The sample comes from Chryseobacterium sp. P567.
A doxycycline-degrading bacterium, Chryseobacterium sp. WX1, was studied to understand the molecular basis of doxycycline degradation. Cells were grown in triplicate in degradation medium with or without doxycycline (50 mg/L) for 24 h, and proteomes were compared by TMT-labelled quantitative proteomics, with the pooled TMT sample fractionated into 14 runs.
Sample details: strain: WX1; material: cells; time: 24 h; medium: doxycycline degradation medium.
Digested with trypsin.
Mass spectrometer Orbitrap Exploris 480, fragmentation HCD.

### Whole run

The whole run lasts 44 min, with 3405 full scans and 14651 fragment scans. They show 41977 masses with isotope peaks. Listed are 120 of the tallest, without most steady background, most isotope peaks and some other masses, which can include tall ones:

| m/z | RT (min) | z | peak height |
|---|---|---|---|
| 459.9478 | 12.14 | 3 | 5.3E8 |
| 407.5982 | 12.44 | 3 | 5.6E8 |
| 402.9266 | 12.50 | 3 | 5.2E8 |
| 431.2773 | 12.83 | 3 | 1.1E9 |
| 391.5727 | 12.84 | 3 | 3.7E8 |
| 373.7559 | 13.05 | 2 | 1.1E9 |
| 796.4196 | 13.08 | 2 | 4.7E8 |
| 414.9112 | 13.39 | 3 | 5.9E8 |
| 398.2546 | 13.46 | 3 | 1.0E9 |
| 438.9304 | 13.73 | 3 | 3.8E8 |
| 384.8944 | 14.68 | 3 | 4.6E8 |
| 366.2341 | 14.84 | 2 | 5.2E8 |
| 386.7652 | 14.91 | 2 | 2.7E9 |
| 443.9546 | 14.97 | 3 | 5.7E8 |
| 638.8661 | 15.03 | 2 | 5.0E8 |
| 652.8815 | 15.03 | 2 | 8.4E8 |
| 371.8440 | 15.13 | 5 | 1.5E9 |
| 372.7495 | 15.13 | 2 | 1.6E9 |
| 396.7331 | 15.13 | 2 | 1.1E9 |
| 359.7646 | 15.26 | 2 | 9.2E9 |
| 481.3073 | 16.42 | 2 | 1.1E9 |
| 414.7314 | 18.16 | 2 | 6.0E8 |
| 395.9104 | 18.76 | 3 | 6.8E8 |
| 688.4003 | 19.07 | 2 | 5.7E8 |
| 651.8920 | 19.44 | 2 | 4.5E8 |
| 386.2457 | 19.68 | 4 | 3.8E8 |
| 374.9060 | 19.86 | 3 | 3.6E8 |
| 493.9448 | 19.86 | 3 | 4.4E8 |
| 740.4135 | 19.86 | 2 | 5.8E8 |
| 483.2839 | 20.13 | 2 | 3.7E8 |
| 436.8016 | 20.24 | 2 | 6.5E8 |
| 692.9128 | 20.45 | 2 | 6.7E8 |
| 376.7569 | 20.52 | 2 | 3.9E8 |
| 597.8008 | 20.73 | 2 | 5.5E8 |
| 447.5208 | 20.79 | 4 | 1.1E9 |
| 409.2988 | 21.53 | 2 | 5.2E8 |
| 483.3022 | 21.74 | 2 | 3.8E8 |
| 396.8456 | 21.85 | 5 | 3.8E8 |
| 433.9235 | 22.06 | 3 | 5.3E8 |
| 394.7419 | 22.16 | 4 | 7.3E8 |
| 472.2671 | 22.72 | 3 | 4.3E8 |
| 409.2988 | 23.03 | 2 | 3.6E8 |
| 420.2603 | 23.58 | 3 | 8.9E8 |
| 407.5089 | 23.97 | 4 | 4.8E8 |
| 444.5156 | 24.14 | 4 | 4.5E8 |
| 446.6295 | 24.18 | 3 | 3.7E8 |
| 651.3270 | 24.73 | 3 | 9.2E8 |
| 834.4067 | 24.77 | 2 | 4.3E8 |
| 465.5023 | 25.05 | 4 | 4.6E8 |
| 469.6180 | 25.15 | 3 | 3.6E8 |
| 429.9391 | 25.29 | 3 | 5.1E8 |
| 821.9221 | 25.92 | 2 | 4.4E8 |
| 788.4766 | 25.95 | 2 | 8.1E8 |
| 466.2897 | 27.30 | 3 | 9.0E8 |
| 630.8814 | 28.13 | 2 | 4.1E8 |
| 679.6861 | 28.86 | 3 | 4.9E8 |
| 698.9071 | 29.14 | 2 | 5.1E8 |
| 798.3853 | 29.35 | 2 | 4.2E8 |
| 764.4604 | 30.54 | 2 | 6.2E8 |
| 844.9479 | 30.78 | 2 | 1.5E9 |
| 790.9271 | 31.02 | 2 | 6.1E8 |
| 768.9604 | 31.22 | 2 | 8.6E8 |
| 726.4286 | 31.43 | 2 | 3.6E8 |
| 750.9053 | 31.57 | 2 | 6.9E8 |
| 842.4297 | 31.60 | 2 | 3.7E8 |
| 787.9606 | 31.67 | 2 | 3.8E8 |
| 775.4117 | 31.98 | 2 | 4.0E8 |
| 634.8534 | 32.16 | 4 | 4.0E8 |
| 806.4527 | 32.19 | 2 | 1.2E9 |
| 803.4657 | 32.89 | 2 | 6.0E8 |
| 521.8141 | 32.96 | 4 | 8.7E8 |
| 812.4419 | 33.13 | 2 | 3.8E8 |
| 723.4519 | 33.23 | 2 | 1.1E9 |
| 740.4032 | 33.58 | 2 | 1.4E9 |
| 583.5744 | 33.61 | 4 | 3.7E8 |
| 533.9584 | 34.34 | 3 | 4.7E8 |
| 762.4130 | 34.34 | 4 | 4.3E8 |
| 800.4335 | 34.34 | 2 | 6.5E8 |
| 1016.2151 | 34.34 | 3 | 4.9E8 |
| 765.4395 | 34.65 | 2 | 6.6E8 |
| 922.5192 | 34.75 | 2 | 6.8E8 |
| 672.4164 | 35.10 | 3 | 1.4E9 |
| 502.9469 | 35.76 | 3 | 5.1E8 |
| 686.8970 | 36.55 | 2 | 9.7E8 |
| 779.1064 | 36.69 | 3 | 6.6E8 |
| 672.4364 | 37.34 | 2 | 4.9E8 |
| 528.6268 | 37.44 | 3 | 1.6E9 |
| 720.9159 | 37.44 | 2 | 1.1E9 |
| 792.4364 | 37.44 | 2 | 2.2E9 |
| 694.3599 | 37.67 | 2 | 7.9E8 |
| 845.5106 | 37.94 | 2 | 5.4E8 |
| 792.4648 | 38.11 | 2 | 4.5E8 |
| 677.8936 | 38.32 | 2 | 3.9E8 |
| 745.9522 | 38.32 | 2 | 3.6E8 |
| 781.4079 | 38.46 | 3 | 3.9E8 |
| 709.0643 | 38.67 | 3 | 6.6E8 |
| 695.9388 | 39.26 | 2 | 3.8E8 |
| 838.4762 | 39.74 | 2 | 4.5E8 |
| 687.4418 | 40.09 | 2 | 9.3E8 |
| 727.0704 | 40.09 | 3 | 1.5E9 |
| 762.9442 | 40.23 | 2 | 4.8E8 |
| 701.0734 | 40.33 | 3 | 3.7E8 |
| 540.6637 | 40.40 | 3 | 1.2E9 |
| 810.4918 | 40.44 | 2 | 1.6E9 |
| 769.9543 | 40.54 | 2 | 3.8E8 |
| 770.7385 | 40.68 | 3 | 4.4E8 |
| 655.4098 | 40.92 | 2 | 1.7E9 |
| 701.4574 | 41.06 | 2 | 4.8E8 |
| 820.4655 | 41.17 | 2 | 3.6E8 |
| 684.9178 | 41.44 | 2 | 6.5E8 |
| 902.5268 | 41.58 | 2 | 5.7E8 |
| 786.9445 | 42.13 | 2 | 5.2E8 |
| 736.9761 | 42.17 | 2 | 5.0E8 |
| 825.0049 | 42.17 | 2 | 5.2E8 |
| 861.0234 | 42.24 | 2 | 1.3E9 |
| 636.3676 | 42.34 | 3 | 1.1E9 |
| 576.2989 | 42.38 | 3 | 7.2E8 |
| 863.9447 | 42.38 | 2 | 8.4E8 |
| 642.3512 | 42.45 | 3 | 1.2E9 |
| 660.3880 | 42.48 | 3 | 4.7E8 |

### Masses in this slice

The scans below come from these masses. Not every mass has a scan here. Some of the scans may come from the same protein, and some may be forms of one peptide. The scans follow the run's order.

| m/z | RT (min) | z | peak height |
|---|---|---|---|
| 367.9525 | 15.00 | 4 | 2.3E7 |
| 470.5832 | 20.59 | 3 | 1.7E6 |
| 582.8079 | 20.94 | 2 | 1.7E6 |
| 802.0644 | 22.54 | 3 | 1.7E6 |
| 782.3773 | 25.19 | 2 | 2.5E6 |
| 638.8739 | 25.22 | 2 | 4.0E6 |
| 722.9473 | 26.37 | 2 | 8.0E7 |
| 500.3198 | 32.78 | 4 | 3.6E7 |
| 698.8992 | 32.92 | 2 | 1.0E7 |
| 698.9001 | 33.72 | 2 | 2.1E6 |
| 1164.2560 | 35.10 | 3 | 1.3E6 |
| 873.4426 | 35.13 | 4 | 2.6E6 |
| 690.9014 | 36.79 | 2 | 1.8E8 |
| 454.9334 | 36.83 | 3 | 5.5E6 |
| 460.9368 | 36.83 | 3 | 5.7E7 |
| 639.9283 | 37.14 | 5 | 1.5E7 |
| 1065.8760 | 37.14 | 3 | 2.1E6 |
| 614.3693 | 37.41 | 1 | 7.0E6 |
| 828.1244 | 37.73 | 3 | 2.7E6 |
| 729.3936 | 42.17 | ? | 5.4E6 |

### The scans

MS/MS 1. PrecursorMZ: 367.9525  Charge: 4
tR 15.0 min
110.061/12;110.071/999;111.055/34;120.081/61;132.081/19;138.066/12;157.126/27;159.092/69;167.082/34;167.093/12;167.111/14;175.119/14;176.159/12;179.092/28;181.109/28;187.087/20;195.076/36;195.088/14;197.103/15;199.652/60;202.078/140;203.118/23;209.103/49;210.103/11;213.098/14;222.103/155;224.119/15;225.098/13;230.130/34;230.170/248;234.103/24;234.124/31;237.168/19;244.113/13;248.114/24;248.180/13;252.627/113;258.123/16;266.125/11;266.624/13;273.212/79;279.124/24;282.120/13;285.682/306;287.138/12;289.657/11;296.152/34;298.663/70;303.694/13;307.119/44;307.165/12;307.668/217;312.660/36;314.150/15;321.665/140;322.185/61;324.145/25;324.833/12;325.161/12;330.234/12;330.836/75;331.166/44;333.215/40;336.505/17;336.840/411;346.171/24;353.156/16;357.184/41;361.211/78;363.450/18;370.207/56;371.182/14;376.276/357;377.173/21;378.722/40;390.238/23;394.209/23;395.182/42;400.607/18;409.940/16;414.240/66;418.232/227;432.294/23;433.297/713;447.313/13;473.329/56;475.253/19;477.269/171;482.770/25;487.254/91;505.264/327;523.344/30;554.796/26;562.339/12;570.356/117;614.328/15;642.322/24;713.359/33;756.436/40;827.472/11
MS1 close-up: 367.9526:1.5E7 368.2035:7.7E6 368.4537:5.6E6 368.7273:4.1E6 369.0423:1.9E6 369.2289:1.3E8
Plausible peptides: {"(tmt)-MGSHAWHGK(tmt)": "99%"}
Source protein: Transketolase (EU348_15280, A0A411DQ28, Chryseobacterium indologenes)
Fragment annotation: 110.071 = Imm-H, 159.092 = Imm-W, 167.093 = HG-CO internal, 181.109 = HA-CO internal, 195.088 = HG internal, 197.103 = SH-CO internal, 209.103 = HA internal, 225.098 = SH internal, 230.130 = AW-CO internal, 230.170 = cleaved tag, 258.123 = AW internal, 282.120 = GSH internal, 285.682 = y3^2, 296.152 = WH-CO internal, 312.660 = b4-H2O^2, 321.665 = b4^2, 322.185 = y6^3, 324.145 = WH internal, 333.215 = a1, 346.171 = b7^3, 353.156 = GSHA internal, 357.184 = b5^2, 361.211 = b1, 363.450 = precursor-H2O^4, 370.207 = y4-NH3^2, 376.276 = y1, 378.722 = y4^2, 390.238 = a2, 395.182 = HAW internal, 414.240 = y5^2, 418.232 = b2, 433.297 = y2, 477.269 = a3, 482.770 = y6^2, 487.254 = b3-H2O, 505.264 = b3, 554.796 = y8^2, 570.356 = y3, 614.328 = a4, 642.322 = b4, 713.359 = b5, 756.436 = y4, 827.472 = y5

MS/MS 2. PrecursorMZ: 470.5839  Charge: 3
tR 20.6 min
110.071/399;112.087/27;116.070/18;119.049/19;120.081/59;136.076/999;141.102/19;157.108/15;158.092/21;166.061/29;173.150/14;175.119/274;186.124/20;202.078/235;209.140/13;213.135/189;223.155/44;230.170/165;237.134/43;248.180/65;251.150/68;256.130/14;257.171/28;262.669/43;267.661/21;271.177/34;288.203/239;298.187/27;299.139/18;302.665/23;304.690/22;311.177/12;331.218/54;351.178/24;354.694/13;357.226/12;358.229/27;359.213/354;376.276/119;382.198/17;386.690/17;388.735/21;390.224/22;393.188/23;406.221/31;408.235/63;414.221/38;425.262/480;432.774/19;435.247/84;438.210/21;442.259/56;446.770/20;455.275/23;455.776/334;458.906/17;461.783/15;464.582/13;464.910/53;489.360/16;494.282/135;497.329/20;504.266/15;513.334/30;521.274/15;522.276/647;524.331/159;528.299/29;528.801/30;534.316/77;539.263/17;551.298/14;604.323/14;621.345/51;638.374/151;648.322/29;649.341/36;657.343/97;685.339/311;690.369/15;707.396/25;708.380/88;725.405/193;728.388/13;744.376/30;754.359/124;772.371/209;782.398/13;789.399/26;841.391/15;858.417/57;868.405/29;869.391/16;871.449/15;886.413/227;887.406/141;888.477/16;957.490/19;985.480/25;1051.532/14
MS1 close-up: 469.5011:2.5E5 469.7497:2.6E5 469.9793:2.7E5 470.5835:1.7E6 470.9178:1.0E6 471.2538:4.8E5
Plausible peptides: {"(tmt)-EYYSNVHLR": "99%"}
Source protein: Zinc metallopeptidase (EG352_19040, A0AAD0YY81, Chryseobacterium indologenes)
Fragment annotation: 110.071 = Imm-H, 112.087 = Imm-R-NH3, 136.076 = Imm-Y, 157.108 = y1-H2O, 158.092 = y1-NH3, 175.119 = y1, 209.140 = VH-CO internal, 213.135 = y3^2, 223.155 = HL-CO internal, 230.170 = cleaved tag, 237.134 = VH internal, 251.150 = HL internal, 262.669 = y4^2, 271.177 = y2-NH3, 288.203 = y2, 311.177 = y5-NH3^2, 331.218 = a1, 351.178 = NVH internal, 354.694 = y6-NH3^2, 359.213 = b1, 408.235 = y3-NH3, 425.262 = y3, 438.210 = SNVH internal, 464.582 = precursor-H2O^3, 464.910 = precursor-NH3^3, 494.282 = a2, 504.266 = b2-H2O, 522.276 = b2, 524.331 = y4, 621.345 = y5-NH3, 638.374 = y5, 657.343 = a3, 685.339 = b3, 707.396 = y6-H2O, 708.380 = y6-NH3, 725.405 = y6, 744.376 = a4, 754.359 = b4-H2O, 772.371 = b4, 858.417 = a5, 868.405 = b5-H2O, 869.391 = b5-NH3, 871.449 = y7-NH3, 886.413 = b5, 888.477 = y7, 957.490 = a6, 985.480 = b6, 1051.532 = y8

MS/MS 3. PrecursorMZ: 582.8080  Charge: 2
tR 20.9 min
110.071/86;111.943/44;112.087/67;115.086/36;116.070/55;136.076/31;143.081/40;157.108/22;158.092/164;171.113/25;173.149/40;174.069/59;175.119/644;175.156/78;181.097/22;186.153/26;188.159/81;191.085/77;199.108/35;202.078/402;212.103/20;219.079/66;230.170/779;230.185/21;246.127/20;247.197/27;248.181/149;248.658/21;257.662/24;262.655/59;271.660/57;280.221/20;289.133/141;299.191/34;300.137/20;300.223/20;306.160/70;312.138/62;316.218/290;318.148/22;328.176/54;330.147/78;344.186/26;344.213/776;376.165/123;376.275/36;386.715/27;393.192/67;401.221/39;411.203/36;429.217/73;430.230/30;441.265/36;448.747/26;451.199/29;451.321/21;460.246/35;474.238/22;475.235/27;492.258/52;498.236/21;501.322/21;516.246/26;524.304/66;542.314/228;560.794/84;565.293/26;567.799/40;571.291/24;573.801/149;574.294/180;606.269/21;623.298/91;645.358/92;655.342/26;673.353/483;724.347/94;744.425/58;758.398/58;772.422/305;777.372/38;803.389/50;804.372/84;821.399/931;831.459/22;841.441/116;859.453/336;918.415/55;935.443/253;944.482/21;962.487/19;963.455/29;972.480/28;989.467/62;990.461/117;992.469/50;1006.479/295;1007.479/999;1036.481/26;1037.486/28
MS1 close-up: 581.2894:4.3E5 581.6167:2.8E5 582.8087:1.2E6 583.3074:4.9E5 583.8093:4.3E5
Plausible peptides: {"(tmt)-NPTMVSMR": "99%"}
Source protein: DNA translocase FtsK (EU348_22085, A0A411DTH7, Chryseobacterium indologenes)
Fragment annotation: 112.087 = Imm-R-NH3, 157.108 = y1-H2O, 158.092 = y1-NH3, 171.113 = PT-CO internal, 175.119 = y1, 181.097 = PT-H2O internal, 191.085 = SM-CO internal, 199.108 = PT internal, 219.079 = SM internal, 230.170 = cleaved tag, 289.133 = y2-NH3, 300.137 = MVS-H2O internal, 306.160 = y2, 312.138 = PTM-H2O internal, 316.218 = a1, 318.148 = MVS internal, 330.147 = PTM internal, 344.213 = b1, 376.165 = y3-NH3, 393.192 = y3, 411.203 = y7^2, 429.217 = PTMV internal, 441.265 = b2, 475.235 = y4-NH3, 492.258 = y4, 516.246 = PTMVS internal, 524.304 = b3-H2O, 542.314 = b3, 573.801 = precursor-H2O^2, 574.294 = precursor-NH3^2, 606.269 = y5-NH3, 623.298 = y5, 645.358 = a4, 655.342 = b4-H2O, 673.353 = b4, 724.347 = y6, 744.425 = a5, 772.422 = b5, 803.389 = y7-H2O, 804.372 = y7-NH3, 821.399 = y7, 831.459 = a6, 841.441 = b6-H2O, 859.453 = b6, 972.480 = b7-H2O

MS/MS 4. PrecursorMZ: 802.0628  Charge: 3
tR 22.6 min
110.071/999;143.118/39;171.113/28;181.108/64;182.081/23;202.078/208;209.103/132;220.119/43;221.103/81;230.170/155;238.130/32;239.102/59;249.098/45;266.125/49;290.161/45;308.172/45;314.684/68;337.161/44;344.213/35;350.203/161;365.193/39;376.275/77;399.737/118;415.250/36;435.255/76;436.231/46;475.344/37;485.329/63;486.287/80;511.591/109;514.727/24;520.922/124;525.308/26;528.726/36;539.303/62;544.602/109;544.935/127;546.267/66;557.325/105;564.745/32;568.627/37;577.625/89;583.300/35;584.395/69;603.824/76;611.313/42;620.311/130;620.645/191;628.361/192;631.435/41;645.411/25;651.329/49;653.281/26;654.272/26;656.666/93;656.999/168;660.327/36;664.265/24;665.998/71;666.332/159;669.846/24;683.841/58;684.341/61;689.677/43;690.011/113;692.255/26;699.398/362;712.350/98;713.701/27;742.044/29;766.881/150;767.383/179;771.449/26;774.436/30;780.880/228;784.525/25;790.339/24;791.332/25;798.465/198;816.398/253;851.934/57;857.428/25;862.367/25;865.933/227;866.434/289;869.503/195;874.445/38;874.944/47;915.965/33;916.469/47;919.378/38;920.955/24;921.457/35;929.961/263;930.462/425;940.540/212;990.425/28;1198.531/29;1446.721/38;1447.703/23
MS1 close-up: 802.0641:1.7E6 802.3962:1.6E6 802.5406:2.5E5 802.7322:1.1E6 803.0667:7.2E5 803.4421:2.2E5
Plausible peptides: {"(tmt)-NAAAAAVAAHEC(cam)GHAVQHAVGY": "99%"}
Source protein: Zinc metallopeptidase (EG352_19040, A0AAD0YY81, Chryseobacterium indologenes)
Fragment annotation: 110.071 = Imm-H, 143.118 = AV-CO internal, 171.113 = AV internal, 181.108 = AH-CO internal, 182.081 = y1, 209.103 = AH internal, 230.170 = cleaved tag, 238.130 = QH-CO internal, 239.102 = y2, 266.125 = QH internal, 308.172 = HAV internal, 337.161 = QHA internal, 344.213 = b1, 365.193 = VQH internal, 415.250 = b2, 436.231 = HAVQ internal, 486.287 = b3, 539.303 = b10^2, 546.267 = y5, 557.325 = b4, 603.824 = b11^2, 628.361 = b5, 683.841 = b12^2, 684.341 = b12^2 M+1, 699.398 = b6, 712.350 = b13^2, 780.880 = b14^2, 798.465 = b7, 816.398 = b15^2, 865.933 = b16^2, 866.434 = b16^2 M+1, 869.503 = b8, 920.955 = b17-H2O^2, 921.457 = b17-H2O^2 M+1, 929.961 = b17^2, 930.462 = b17^2 M+1, 940.540 = b9, 1198.531 = y11

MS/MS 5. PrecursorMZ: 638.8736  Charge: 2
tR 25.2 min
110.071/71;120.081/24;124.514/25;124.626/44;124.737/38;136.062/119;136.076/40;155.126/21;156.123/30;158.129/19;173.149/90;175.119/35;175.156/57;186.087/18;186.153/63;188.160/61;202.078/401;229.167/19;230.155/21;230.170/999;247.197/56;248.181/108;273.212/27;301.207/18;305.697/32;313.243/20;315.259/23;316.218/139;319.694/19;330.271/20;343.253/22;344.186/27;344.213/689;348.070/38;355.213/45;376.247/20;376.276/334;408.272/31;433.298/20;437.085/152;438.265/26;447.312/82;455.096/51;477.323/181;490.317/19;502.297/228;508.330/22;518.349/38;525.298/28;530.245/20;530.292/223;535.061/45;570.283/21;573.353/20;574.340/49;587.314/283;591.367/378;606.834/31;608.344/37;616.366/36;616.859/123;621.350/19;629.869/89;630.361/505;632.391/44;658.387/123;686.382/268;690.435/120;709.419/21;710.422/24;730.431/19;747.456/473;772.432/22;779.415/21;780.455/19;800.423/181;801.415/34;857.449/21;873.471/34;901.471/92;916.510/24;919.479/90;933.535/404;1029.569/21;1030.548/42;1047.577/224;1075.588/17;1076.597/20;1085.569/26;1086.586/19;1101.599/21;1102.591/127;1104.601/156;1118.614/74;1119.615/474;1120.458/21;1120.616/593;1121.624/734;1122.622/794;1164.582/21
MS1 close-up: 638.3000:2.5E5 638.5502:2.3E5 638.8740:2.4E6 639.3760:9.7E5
Plausible peptides: {"(tmt)-NWGVNTK(tmt)": "99%"}
Source protein: Carboxypeptidase-like regulatory domain-containing protein (EU348_06510, A0A411DKG3, Chryseobacterium indologenes)
Fragment annotation: 230.170 = cleaved tag, 316.218 = a1, 344.213 = b1, 376.276 = y1, 477.323 = y2, 502.297 = a2, 530.292 = b2, 570.283 = b3-NH3, 573.353 = y3-H2O, 574.340 = y3-NH3, 587.314 = b3, 591.367 = y3, 629.869 = precursor-H2O^2, 630.361 = precursor-NH3^2, 658.387 = a4, 686.382 = b4, 690.435 = y4, 730.431 = y5-NH3, 747.456 = y5, 772.432 = a5, 800.423 = b5, 901.471 = b6, 916.510 = y6-NH3, 933.535 = y6

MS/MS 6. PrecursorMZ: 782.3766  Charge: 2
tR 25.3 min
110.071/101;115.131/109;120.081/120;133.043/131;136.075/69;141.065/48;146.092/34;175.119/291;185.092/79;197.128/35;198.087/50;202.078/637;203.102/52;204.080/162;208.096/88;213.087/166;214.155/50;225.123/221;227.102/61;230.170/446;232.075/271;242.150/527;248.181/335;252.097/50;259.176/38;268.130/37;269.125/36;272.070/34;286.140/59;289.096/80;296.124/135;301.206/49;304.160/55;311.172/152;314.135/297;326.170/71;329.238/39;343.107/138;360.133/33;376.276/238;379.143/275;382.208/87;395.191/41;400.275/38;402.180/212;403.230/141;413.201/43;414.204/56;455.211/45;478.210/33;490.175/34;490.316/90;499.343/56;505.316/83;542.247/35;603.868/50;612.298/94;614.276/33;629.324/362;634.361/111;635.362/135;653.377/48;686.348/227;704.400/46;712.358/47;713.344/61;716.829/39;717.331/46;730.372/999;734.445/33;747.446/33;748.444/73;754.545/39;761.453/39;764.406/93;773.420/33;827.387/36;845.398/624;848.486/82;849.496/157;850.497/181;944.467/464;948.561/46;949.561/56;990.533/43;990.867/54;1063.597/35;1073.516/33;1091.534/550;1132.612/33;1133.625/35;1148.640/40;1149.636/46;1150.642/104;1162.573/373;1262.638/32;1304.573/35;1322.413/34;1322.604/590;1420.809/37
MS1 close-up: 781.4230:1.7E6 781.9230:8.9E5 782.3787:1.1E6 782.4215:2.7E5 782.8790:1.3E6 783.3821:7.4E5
Plausible peptides: {"LQC(cam)AFVDTPEVER": "99%"}
Source protein: DNA translocase FtsK (EU348_22085, A0A411DTH7, Chryseobacterium indologenes)
Fragment annotation: 120.081 = Imm-F, 133.043 = Imm-C(cam), 175.119 = y1, 204.080 = C(cam)A-CO internal, 214.155 = a2, 225.123 = b2-NH3, 227.102 = PE internal, 232.075 = C(cam)A internal, 242.150 = b2, 289.096 = QC(cam) internal, 296.124 = DTP-H2O internal, 304.160 = y2, 314.135 = DTP internal, 326.170 = PEV internal, 360.133 = QC(cam)A internal, 379.143 = C(cam)AF internal, 402.180 = b3, 403.230 = y3, 413.201 = VDTP internal, 455.211 = b4-H2O, 478.210 = C(cam)AFV internal, 612.298 = y5-NH3, 629.324 = y5, 712.358 = y6-H2O, 713.344 = y6-NH3, 716.829 = y12-H2O^2, 717.331 = y12-H2O^2 M+1, 730.372 = y6, 827.387 = y7-H2O, 845.398 = y7, 944.467 = y8, 1073.516 = y9-H2O, 1091.534 = y9, 1162.573 = y10, 1322.604 = y11

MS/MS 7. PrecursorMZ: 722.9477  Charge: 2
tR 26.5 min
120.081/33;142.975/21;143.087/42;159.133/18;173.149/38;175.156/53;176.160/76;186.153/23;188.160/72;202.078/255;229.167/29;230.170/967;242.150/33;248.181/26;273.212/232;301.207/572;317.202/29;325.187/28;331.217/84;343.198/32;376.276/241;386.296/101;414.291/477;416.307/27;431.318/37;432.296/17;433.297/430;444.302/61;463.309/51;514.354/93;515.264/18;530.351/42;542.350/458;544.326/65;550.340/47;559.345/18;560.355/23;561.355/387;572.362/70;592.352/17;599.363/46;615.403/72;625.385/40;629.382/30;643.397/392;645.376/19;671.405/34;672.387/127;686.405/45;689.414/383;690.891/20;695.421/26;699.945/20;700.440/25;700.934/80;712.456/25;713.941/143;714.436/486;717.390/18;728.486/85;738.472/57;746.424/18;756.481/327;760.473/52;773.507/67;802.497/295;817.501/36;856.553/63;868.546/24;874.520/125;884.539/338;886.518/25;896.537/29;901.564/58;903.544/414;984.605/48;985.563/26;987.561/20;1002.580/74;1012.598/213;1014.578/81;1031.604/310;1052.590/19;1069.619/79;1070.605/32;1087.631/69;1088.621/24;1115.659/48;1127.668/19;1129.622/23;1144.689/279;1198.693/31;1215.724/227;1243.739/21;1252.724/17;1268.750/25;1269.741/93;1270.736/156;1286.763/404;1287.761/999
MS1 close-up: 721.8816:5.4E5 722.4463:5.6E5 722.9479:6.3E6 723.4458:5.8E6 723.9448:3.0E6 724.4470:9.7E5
Plausible peptides: {"(tmt)-ALQTLQQGK(tmt)": "99%"}
Source protein: 3,4-dihydroxy-2-butanone 4-phosphate synthase (ribB, A0A411DHN8, Chryseobacterium indologenes)
Fragment annotation: 230.170 = cleaved tag, 242.150 = LQ internal, 273.212 = a1, 301.207 = b1, 325.187 = LQT-H2O internal, 343.198 = LQT internal, 376.276 = y1, 386.296 = a2, 414.291 = b2, 433.297 = y2, 514.354 = a3, 542.350 = b3, 544.326 = y3-NH3, 561.355 = y3, 615.403 = a4, 625.385 = b4-H2O, 643.397 = b4, 671.405 = y4-H2O, 672.387 = y4-NH3, 689.414 = y4, 713.941 = precursor-H2O^2, 714.436 = precursor-NH3^2, 728.486 = a5, 738.472 = b5-H2O, 756.481 = b5, 802.497 = y5, 884.539 = b6, 886.518 = y6-NH3, 903.544 = y6, 984.605 = a7, 1012.598 = b7, 1014.578 = y7-NH3, 1031.604 = y7, 1052.590 = b8-NH3, 1069.619 = b8, 1127.668 = y8-NH3, 1144.689 = y8
Probable co-eluting peptide: (tmt)-TIQGGPLSSK(tmt) (2+), giving 444.302 = b2, 463.309 = y2, 550.340 = y3, 572.362 = b3, 629.382 = b4, 686.405 = b5, 760.473 = y5, 817.501 = y6, 874.520 = y7, 896.537 = b7, 1002.580 = y8, 1070.605 = b9, 1115.659 = y9

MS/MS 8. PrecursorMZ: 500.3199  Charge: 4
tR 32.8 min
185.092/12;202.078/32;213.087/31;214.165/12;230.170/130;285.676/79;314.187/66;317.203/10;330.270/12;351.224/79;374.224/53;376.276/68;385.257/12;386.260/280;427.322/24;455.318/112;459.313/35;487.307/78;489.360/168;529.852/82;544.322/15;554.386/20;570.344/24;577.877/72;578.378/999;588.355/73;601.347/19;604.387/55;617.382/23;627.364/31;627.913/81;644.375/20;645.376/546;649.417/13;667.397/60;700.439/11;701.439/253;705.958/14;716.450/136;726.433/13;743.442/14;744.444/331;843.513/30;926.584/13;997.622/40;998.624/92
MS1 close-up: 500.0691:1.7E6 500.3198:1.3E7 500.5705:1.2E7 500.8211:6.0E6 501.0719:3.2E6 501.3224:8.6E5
Plausible peptides: {"(tmt)-SGLTGVVPK(tmt)PDLK(tmt)": "99%"}
Source protein: 3-oxoacyl-[acyl-carrier-protein] synthase 1 (EU348_12945, A0A411DP12, Chryseobacterium indologenes)
Fragment annotation: 185.092 = PD-CO internal, 213.087 = PD internal, 230.170 = cleaved tag, 317.203 = b1, 351.224 = y4^2, 374.224 = b2, 376.276 = y1, 427.322 = PK(tmt)-CO internal, 455.318 = PK(tmt) internal, 459.313 = a3, 487.307 = b3, 489.360 = y2, 529.852 = y5^2, 554.386 = VPK(tmt) internal, 570.344 = b4-H2O, 578.378 = y6^2, 588.355 = b4, 604.387 = y3, 617.382 = a5, 627.364 = b5-H2O, 627.913 = y7^2, 645.376 = b5, 649.417 = b9^2, 667.397 = PK(tmt)PD internal, 701.439 = y4, 705.958 = y9^2, 716.450 = a6, 726.433 = b6-H2O, 744.444 = b6, 843.513 = b7

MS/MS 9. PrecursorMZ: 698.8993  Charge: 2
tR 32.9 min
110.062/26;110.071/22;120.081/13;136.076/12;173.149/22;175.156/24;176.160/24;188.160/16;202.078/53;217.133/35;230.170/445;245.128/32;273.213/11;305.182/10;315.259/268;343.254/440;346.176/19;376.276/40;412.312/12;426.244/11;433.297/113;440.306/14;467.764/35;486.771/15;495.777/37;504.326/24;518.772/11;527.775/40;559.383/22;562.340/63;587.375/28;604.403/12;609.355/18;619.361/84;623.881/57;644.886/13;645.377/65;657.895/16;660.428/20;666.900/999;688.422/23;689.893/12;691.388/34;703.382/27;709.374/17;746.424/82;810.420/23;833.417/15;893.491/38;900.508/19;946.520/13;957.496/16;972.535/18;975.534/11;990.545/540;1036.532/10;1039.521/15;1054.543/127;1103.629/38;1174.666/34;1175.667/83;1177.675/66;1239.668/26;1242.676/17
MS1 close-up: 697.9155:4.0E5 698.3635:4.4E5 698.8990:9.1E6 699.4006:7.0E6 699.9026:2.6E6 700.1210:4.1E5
Plausible peptides: {"(tmt)-LPFTM(ox)EGK(tmt)": "99%"}
Source protein: Transketolase (EU348_15280, A0A411DQ28, Chryseobacterium indologenes)
Fragment annotation: 120.081 = Imm-F, 230.170 = cleaved tag, 315.259 = a1, 343.254 = b1, 346.176 = PFT internal, 376.276 = y1, 412.312 = a2, 433.297 = y2, 440.306 = b2, 495.777 = y7-CH4SO^2, 518.772 = y7-H2O^2, 527.775 = y7^2, 559.383 = a3, 562.340 = y3, 587.375 = b3, 645.377 = y4-CH4SO, 660.428 = a4, 666.900 = precursor-CH4SO^2, 688.422 = b4, 689.893 = precursor-H2O^2, 709.374 = y4, 746.424 = y5-CH4SO, 810.420 = y5, 893.491 = y6-CH4SO, 900.508 = b6-CH4SO, 957.496 = y6, 990.545 = y7-CH4SO, 1036.532 = y7-H2O, 1054.543 = y7

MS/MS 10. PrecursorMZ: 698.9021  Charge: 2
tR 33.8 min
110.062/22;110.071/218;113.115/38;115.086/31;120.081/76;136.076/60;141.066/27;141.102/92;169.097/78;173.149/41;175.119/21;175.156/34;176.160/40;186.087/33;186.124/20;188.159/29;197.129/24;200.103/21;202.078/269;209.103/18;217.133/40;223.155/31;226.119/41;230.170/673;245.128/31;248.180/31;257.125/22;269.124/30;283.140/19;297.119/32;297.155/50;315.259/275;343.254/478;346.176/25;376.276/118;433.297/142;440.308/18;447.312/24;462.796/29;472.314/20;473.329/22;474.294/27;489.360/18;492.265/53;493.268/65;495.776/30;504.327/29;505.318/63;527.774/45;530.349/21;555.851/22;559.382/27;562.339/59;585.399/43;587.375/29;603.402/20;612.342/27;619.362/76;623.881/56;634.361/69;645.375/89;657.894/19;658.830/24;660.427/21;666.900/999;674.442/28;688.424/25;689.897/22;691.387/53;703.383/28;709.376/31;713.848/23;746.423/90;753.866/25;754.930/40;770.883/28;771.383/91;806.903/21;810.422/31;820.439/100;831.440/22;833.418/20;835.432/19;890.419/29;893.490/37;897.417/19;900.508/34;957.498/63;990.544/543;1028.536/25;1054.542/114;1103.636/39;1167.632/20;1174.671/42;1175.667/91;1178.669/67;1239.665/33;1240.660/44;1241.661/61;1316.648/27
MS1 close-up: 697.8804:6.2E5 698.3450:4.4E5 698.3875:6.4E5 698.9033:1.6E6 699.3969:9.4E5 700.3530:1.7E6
Same precursor as scan 9. Shared peaks include scan 9's y1, y2, y3, y4, y5, y6, y7 and y7^2.
Plausible peptides: {"(tmt)-LPFTM(ox)EGK(tmt)": "99%"}
Source protein: Transketolase (EU348_15280, A0A411DQ28, Chryseobacterium indologenes)
Fragment annotation: 120.081 = Imm-F, 230.170 = cleaved tag, 315.259 = a1, 343.254 = b1, 346.176 = PFT internal, 376.276 = y1, 433.297 = y2, 440.308 = b2, 495.776 = y7-CH4SO^2, 527.774 = y7^2, 559.382 = a3, 562.339 = y3, 587.375 = b3, 645.375 = y4-CH4SO, 660.427 = a4, 666.900 = precursor-CH4SO^2, 688.424 = b4, 689.897 = precursor-H2O^2, 709.376 = y4, 746.423 = y5-CH4SO, 810.422 = y5, 893.490 = y6-CH4SO, 900.508 = b6-CH4SO, 957.498 = y6, 990.544 = y7-CH4SO, 1054.542 = y7

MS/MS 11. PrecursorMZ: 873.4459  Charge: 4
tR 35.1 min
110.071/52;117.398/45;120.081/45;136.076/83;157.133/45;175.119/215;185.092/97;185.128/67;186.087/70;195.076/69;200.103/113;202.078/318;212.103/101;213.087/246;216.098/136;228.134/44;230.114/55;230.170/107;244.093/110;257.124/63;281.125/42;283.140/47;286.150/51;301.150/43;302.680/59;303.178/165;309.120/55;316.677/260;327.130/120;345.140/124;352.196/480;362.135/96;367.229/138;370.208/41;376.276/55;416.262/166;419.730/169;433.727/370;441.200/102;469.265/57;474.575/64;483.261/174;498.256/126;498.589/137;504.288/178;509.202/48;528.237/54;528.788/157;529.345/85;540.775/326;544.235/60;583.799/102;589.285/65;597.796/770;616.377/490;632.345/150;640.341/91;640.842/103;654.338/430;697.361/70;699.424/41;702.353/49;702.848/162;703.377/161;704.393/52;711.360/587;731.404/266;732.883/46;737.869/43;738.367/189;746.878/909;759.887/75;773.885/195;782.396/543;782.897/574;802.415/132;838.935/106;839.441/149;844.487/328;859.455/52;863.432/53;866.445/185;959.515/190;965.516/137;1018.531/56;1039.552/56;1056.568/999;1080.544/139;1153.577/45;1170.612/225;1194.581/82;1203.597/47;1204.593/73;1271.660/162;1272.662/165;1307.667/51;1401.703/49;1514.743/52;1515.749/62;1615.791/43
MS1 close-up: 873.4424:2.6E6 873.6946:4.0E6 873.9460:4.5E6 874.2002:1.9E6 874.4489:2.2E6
Plausible peptides: {"(tmt)-HHQAYVDNLNAALAQTNETNPDLDSLLQR": "99%"}
Source protein: Superoxide dismutase (EU348_20425, A0A411DSW2, Chryseobacterium indologenes)
Fragment annotation: 110.071 = Imm-H, 136.076 = Imm-Y, 157.133 = AL-CO internal, 175.119 = y1, 185.092 = PD-CO internal, 185.128 = AL internal, 186.087 = NA internal, 200.103 = QA internal, 212.103 = NP internal, 213.087 = PD internal, 216.098 = TN internal, 228.134 = NL internal, 230.114 = QT internal, 230.170 = cleaved tag, 244.093 = NE internal, 257.124 = NAA internal, 283.140 = AQT-H2O internal, 286.150 = y2-NH3, 301.150 = AQT internal, 303.178 = y2, 316.677 = b3^2, 327.130 = NPD internal, 345.140 = TNE internal, 352.196 = b4^2, 367.229 = b1, 370.208 = LNAA internal, 416.262 = y3, 433.727 = b5^2, 441.200 = PDLD internal, 474.575 = b10^3, 483.261 = b6^2, 498.256 = b11^3, 498.589 = b11^3 M+1, 504.288 = b2, 528.788 = y9^2, 529.345 = y4, 540.775 = b7^2, 589.285 = b8-NH3^2, 597.796 = b8^2, 616.377 = y5, 632.345 = b3, 654.338 = b9^2, 702.353 = b10-H2O^2, 702.848 = b10-NH3^2, 703.377 = b4, 711.360 = b10^2, 731.404 = y6, 737.869 = b11-H2O^2, 738.367 = b11-NH3^2, 746.878 = b11^2, 773.885 = b12-NH3^2, 782.396 = b12^2, 782.897 = b12^2 M+1, 838.935 = b13^2, 839.441 = b13^2 M+1, 844.487 = y7, 863.432 = y15-H2O^2, 866.445 = b5, 959.515 = y8, 965.516 = b6, 1056.568 = y9, 1080.544 = b7, 1153.577 = y10-NH3, 1170.612 = y10, 1194.581 = b8, 1271.660 = y11, 1272.662 = y11 M+1, 1307.667 = b9, 1514.743 = y13, 1515.749 = y13 M+1, 1615.791 = y14

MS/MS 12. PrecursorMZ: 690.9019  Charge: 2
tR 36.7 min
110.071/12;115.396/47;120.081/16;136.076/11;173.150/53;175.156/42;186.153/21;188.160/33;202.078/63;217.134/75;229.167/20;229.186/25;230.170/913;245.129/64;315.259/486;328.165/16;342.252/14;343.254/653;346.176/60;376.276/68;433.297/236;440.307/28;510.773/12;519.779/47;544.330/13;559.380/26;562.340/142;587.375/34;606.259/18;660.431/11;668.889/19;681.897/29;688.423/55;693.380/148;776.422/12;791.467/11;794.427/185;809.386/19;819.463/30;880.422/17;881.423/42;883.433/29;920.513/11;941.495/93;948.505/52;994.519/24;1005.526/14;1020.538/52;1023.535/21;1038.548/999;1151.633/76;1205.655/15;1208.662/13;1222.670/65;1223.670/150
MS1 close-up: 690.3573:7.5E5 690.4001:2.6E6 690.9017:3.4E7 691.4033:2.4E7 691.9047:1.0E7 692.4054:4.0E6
Against scan 9, this peptide measures about 15.99 Da lighter. Recurring here: that scan's b1, b2, b3, b4, y1, y2 and y3. Moved by the same mass, divided by the ion's charge: that scan's y4 to 693.380, y5 to 794.427, y6 to 941.495, y7 to 1038.548, y7^2 to 519.779.
Plausible peptides: {"(tmt)-LPFTMEGK(tmt)": "99%"}
Source protein: Transketolase (EU348_15280, A0A411DQ28, Chryseobacterium indologenes)
Fragment annotation: 120.081 = Imm-F, 217.134 = PF-CO internal, 230.170 = cleaved tag, 245.129 = PF internal, 315.259 = a1, 328.165 = PFT-H2O internal, 343.254 = b1, 346.176 = PFT internal, 376.276 = y1, 433.297 = y2, 440.307 = b2, 510.773 = y7-H2O^2, 519.779 = y7^2, 544.330 = y3-H2O, 559.380 = a3, 562.340 = y3, 587.375 = b3, 606.259 = PFTME internal, 660.431 = a4, 681.897 = precursor-H2O^2, 688.423 = b4, 693.380 = y4, 776.422 = y5-H2O, 791.467 = a5, 794.427 = y5, 819.463 = b5, 920.513 = a6, 941.495 = y6, 948.505 = b6, 1005.526 = b7, 1020.538 = y7-H2O, 1038.548 = y7

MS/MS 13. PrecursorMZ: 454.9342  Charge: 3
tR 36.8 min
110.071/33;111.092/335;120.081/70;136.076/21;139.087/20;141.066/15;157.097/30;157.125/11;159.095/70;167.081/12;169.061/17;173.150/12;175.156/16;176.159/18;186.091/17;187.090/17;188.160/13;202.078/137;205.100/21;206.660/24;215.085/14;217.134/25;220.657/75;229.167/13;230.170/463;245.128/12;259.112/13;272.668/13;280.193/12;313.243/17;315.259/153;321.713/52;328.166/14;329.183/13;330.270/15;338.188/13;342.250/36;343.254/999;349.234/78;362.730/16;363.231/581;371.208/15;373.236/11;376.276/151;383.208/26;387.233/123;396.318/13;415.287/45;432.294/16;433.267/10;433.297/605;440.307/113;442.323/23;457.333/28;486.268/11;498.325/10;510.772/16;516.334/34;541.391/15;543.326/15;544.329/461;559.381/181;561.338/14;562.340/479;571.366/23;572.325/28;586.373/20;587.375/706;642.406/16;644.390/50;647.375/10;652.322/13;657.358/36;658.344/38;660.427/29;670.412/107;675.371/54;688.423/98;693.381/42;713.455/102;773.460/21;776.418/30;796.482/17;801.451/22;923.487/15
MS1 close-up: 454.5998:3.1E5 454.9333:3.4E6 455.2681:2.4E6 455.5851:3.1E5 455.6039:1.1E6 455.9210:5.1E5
Compared with scan 12, the neutral mass is about 18.01 Da lighter. Shared peaks include scan 12's b1, b2, b3, b4, y1 and y2. Moved by the same mass, divided by the ion's charge: scan 12's y3 to 544.329, y4 to 675.371, y5 to 776.418, y6 to 923.487, y7^2 to 510.772.
Plausible peptides: {"(tmt)-LPFTME(-h2o)GK(tmt)": "80%"}
Source protein: Transketolase (EU348_15280, A0A411DQ28, Chryseobacterium indologenes), if the peptide is right
Fragment annotation: 120.081 = Imm-F, 141.066 = E(-h2o)G-CO internal, 169.061 = E(-h2o)G internal, 217.134 = PF-CO internal, 230.170 = cleaved tag, 245.128 = PF internal, 272.668 = y3^2, 315.259 = a1, 329.183 = y4-H2O^2, 338.188 = y4^2, 343.254 = b1, 376.276 = y1, 415.287 = y2-H2O, 433.297 = y2, 440.307 = b2, 510.772 = y7^2, 544.329 = y3, 559.381 = a3, 587.375 = b3, 657.358 = y4-H2O, 658.344 = y4-NH3, 660.427 = a4, 670.412 = b4-H2O, 675.371 = y4, 688.423 = b4, 776.418 = y5, 801.451 = b5-H2O, 923.487 = y6

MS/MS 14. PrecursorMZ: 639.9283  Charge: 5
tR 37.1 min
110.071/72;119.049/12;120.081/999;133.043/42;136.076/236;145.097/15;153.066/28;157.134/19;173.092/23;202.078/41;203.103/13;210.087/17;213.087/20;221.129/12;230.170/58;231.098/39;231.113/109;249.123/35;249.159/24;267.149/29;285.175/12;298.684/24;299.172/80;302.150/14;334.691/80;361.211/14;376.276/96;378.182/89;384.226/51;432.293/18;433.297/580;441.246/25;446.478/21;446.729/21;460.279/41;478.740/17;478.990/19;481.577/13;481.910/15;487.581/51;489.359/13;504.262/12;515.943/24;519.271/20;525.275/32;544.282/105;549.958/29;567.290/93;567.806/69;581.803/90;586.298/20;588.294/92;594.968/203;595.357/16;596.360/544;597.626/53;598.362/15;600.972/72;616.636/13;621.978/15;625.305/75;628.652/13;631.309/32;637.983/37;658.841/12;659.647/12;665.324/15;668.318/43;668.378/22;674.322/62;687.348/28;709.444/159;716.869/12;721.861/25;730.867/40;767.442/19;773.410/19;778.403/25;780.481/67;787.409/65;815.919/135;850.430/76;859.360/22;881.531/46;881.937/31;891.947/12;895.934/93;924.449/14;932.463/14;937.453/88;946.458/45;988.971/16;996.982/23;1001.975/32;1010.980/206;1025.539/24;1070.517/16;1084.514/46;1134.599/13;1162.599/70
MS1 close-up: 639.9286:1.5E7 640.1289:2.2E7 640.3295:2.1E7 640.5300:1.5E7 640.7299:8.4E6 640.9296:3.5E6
Plausible peptides: {"(tmt)-MVHAVNSGHPGGSLGC(cam)TEFFTALYGK(tmt)": "99%"}
Source protein: Transketolase (EU348_15280, A0A411DQ28, Chryseobacterium indologenes)
Fragment annotation: 110.071 = Imm-H, 120.081 = Imm-F, 133.043 = Imm-C(cam), 136.076 = Imm-Y, 145.097 = TA-CO internal, 173.092 = TA internal, 203.103 = TE-CO internal, 213.087 = TE-H2O internal, 221.129 = FT-CO internal, 230.170 = cleaved tag, 231.098 = TE internal, 231.113 = FT-H2O internal, 249.123 = FT internal, 298.684 = y3^2, 299.172 = b3^2, 334.691 = b4^2, 361.211 = b1, 376.276 = y1, 384.226 = b5^2, 433.297 = y2, 441.246 = b6^2, 460.279 = b2, 487.581 = b13^3, 525.275 = b14^3, 544.282 = b15^3, 581.803 = b9^2, 596.360 = y3, 597.626 = b16^3, 631.309 = b17^3, 658.841 = b11^2, 668.378 = b4, 674.322 = b18^3, 687.348 = b12^2, 709.444 = y4, 721.861 = b13-H2O^2, 730.867 = b13^2, 767.442 = b5, 778.403 = b14-H2O^2, 780.481 = y5, 787.409 = b14^2, 815.919 = b15^2, 881.531 = y6, 895.934 = b16^2, 937.453 = b17-H2O^2, 946.458 = b17^2, 1001.975 = b18-H2O^2, 1010.980 = b18^2, 1025.539 = b8, 1084.514 = b19^2, 1134.599 = a9, 1162.599 = b9

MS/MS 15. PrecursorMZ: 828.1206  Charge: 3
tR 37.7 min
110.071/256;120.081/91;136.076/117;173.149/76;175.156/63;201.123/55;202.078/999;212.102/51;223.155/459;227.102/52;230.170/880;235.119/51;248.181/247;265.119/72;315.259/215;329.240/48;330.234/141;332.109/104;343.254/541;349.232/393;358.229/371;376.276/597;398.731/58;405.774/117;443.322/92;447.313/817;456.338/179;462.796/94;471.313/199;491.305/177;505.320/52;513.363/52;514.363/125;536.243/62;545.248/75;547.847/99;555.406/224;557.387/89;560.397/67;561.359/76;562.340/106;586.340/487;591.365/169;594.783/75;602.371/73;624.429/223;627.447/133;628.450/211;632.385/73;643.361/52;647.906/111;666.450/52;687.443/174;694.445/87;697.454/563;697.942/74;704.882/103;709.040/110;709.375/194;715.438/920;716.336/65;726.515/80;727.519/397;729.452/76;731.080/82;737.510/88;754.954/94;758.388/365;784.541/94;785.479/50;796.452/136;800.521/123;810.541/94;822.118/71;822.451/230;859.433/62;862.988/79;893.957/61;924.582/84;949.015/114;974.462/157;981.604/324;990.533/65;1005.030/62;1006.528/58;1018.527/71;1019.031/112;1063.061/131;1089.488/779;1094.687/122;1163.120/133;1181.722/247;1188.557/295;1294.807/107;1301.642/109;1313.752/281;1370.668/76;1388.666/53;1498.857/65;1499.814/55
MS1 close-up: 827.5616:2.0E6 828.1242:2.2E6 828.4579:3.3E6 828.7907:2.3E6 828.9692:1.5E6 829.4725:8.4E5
Plausible peptides: {"(tmt)-QIDGDTDDVLSLGNLHAK(tmt)L": "99%"}
Source protein: Transketolase (EU348_15280, A0A411DQ28, Chryseobacterium indologenes)
Fragment annotation: 110.071 = Imm-H, 230.170 = cleaved tag, 330.234 = a1, 332.109 = DTD internal, 349.232 = y4^2, 358.229 = b1, 405.774 = y5^2, 443.322 = a2, 462.796 = y6^2, 471.313 = b2, 491.305 = y7^2, 547.847 = y8^2, 560.397 = y3, 586.340 = b3, 591.365 = y9^2, 643.361 = b4, 647.906 = y10^2, 697.454 = y4, 754.954 = y12^2, 758.388 = b5, 810.541 = y5, 822.118 = precursor-H2O^3, 822.451 = precursor-NH3^3, 859.433 = b6, 862.988 = y14^2, 924.582 = y6, 949.015 = y16^2, 974.462 = b7, 981.604 = y7, 1006.528 = y17^2, 1063.061 = y18^2, 1089.488 = b8, 1094.687 = y8, 1181.722 = y9, 1188.557 = b9, 1294.807 = y10, 1301.642 = b10, 1370.668 = b11-H2O, 1388.666 = b11

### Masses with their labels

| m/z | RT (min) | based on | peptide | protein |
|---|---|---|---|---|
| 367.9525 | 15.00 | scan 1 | (tmt)-MGSHAWHGK(tmt) | Transketolase (A0A411DQ28) |
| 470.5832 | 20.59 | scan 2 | (tmt)-EYYSNVHLR | Zinc metallopeptidase (A0AAD0YY81) |
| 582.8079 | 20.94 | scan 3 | (tmt)-NPTMVSMR | DNA translocase FtsK (A0A411DTH7) |
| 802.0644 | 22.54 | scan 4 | (tmt)-NAAAAAVAAHEC(cam)GHAVQHAVGY | Zinc metallopeptidase (A0AAD0YY81) |
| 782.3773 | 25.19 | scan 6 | LQC(cam)AFVDTPEVER | DNA translocase FtsK (A0A411DTH7) |
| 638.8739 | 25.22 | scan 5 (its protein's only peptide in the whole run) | (tmt)-NWGVNTK(tmt) | Carboxypeptidase-like regulatory domain-containing protein (A0A411DKG3) (rests on one peptide) |
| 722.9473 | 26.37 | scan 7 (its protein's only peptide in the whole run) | (tmt)-ALQTLQQGK(tmt) | ribB (rests on one peptide) |
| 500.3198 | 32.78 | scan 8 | (tmt)-SGLTGVVPK(tmt)PDLK(tmt) | 3-oxoacyl-[acyl-carrier-protein] synthase 1 (A0A411DP12) |
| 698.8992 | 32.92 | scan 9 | (tmt)-LPFTM(ox)EGK(tmt) | Transketolase (A0A411DQ28) |
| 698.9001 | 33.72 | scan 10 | (tmt)-LPFTM(ox)EGK(tmt) | Transketolase (A0A411DQ28) |
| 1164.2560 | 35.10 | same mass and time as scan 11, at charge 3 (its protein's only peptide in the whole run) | (tmt)-HHQAYVDNLNAALAQTNETNPDLDSLLQR | Superoxide dismutase (A0A411DSW2) (rests on one peptide) |
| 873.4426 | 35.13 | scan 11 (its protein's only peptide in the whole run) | (tmt)-HHQAYVDNLNAALAQTNETNPDLDSLLQR | Superoxide dismutase (A0A411DSW2) (rests on one peptide) |
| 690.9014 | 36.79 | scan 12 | (tmt)-LPFTMEGK(tmt) | Transketolase (A0A411DQ28) |
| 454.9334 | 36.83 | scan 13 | (tmt)-LPFTME(-h2o)GK(tmt) (uncertain) | Transketolase (A0A411DQ28), if the peptide is right |
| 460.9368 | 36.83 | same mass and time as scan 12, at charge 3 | (tmt)-LPFTMEGK(tmt) | Transketolase (A0A411DQ28) |
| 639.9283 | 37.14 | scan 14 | (tmt)-MVHAVNSGHPGGSLGC(cam)TEFFTALYGK(tmt) | Transketolase (A0A411DQ28) |
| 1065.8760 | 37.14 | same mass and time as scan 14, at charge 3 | (tmt)-MVHAVNSGHPGGSLGC(cam)TEFFTALYGK(tmt) | Transketolase (A0A411DQ28) |
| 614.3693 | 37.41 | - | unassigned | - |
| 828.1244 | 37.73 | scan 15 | (tmt)-QIDGDTDDVLSLGNLHAK(tmt)L | Transketolase (A0A411DQ28) |
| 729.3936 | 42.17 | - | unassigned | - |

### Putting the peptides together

- Scans 1, 9, 10, 12, 14 and 15: 4 peptides of Transketolase (EU348_15280, A0A411DQ28, Chryseobacterium indologenes). These scans cover residues 22-47, 53-60, 183-201 and 253-261 of its 283 residues. Scan 13 may belong here too.
- Scans 2 and 4: 2 peptides of Zinc metallopeptidase (EG352_19040, A0AAD0YY81, Chryseobacterium indologenes). These scans cover residues 27-35 and 87-108 of its 236 residues.
- Scans 3 and 6: 2 peptides of DNA translocase FtsK (EU348_22085, A0A411DTH7, Chryseobacterium indologenes). These scans cover residues 472-479 and 736-748 of its 859 residues.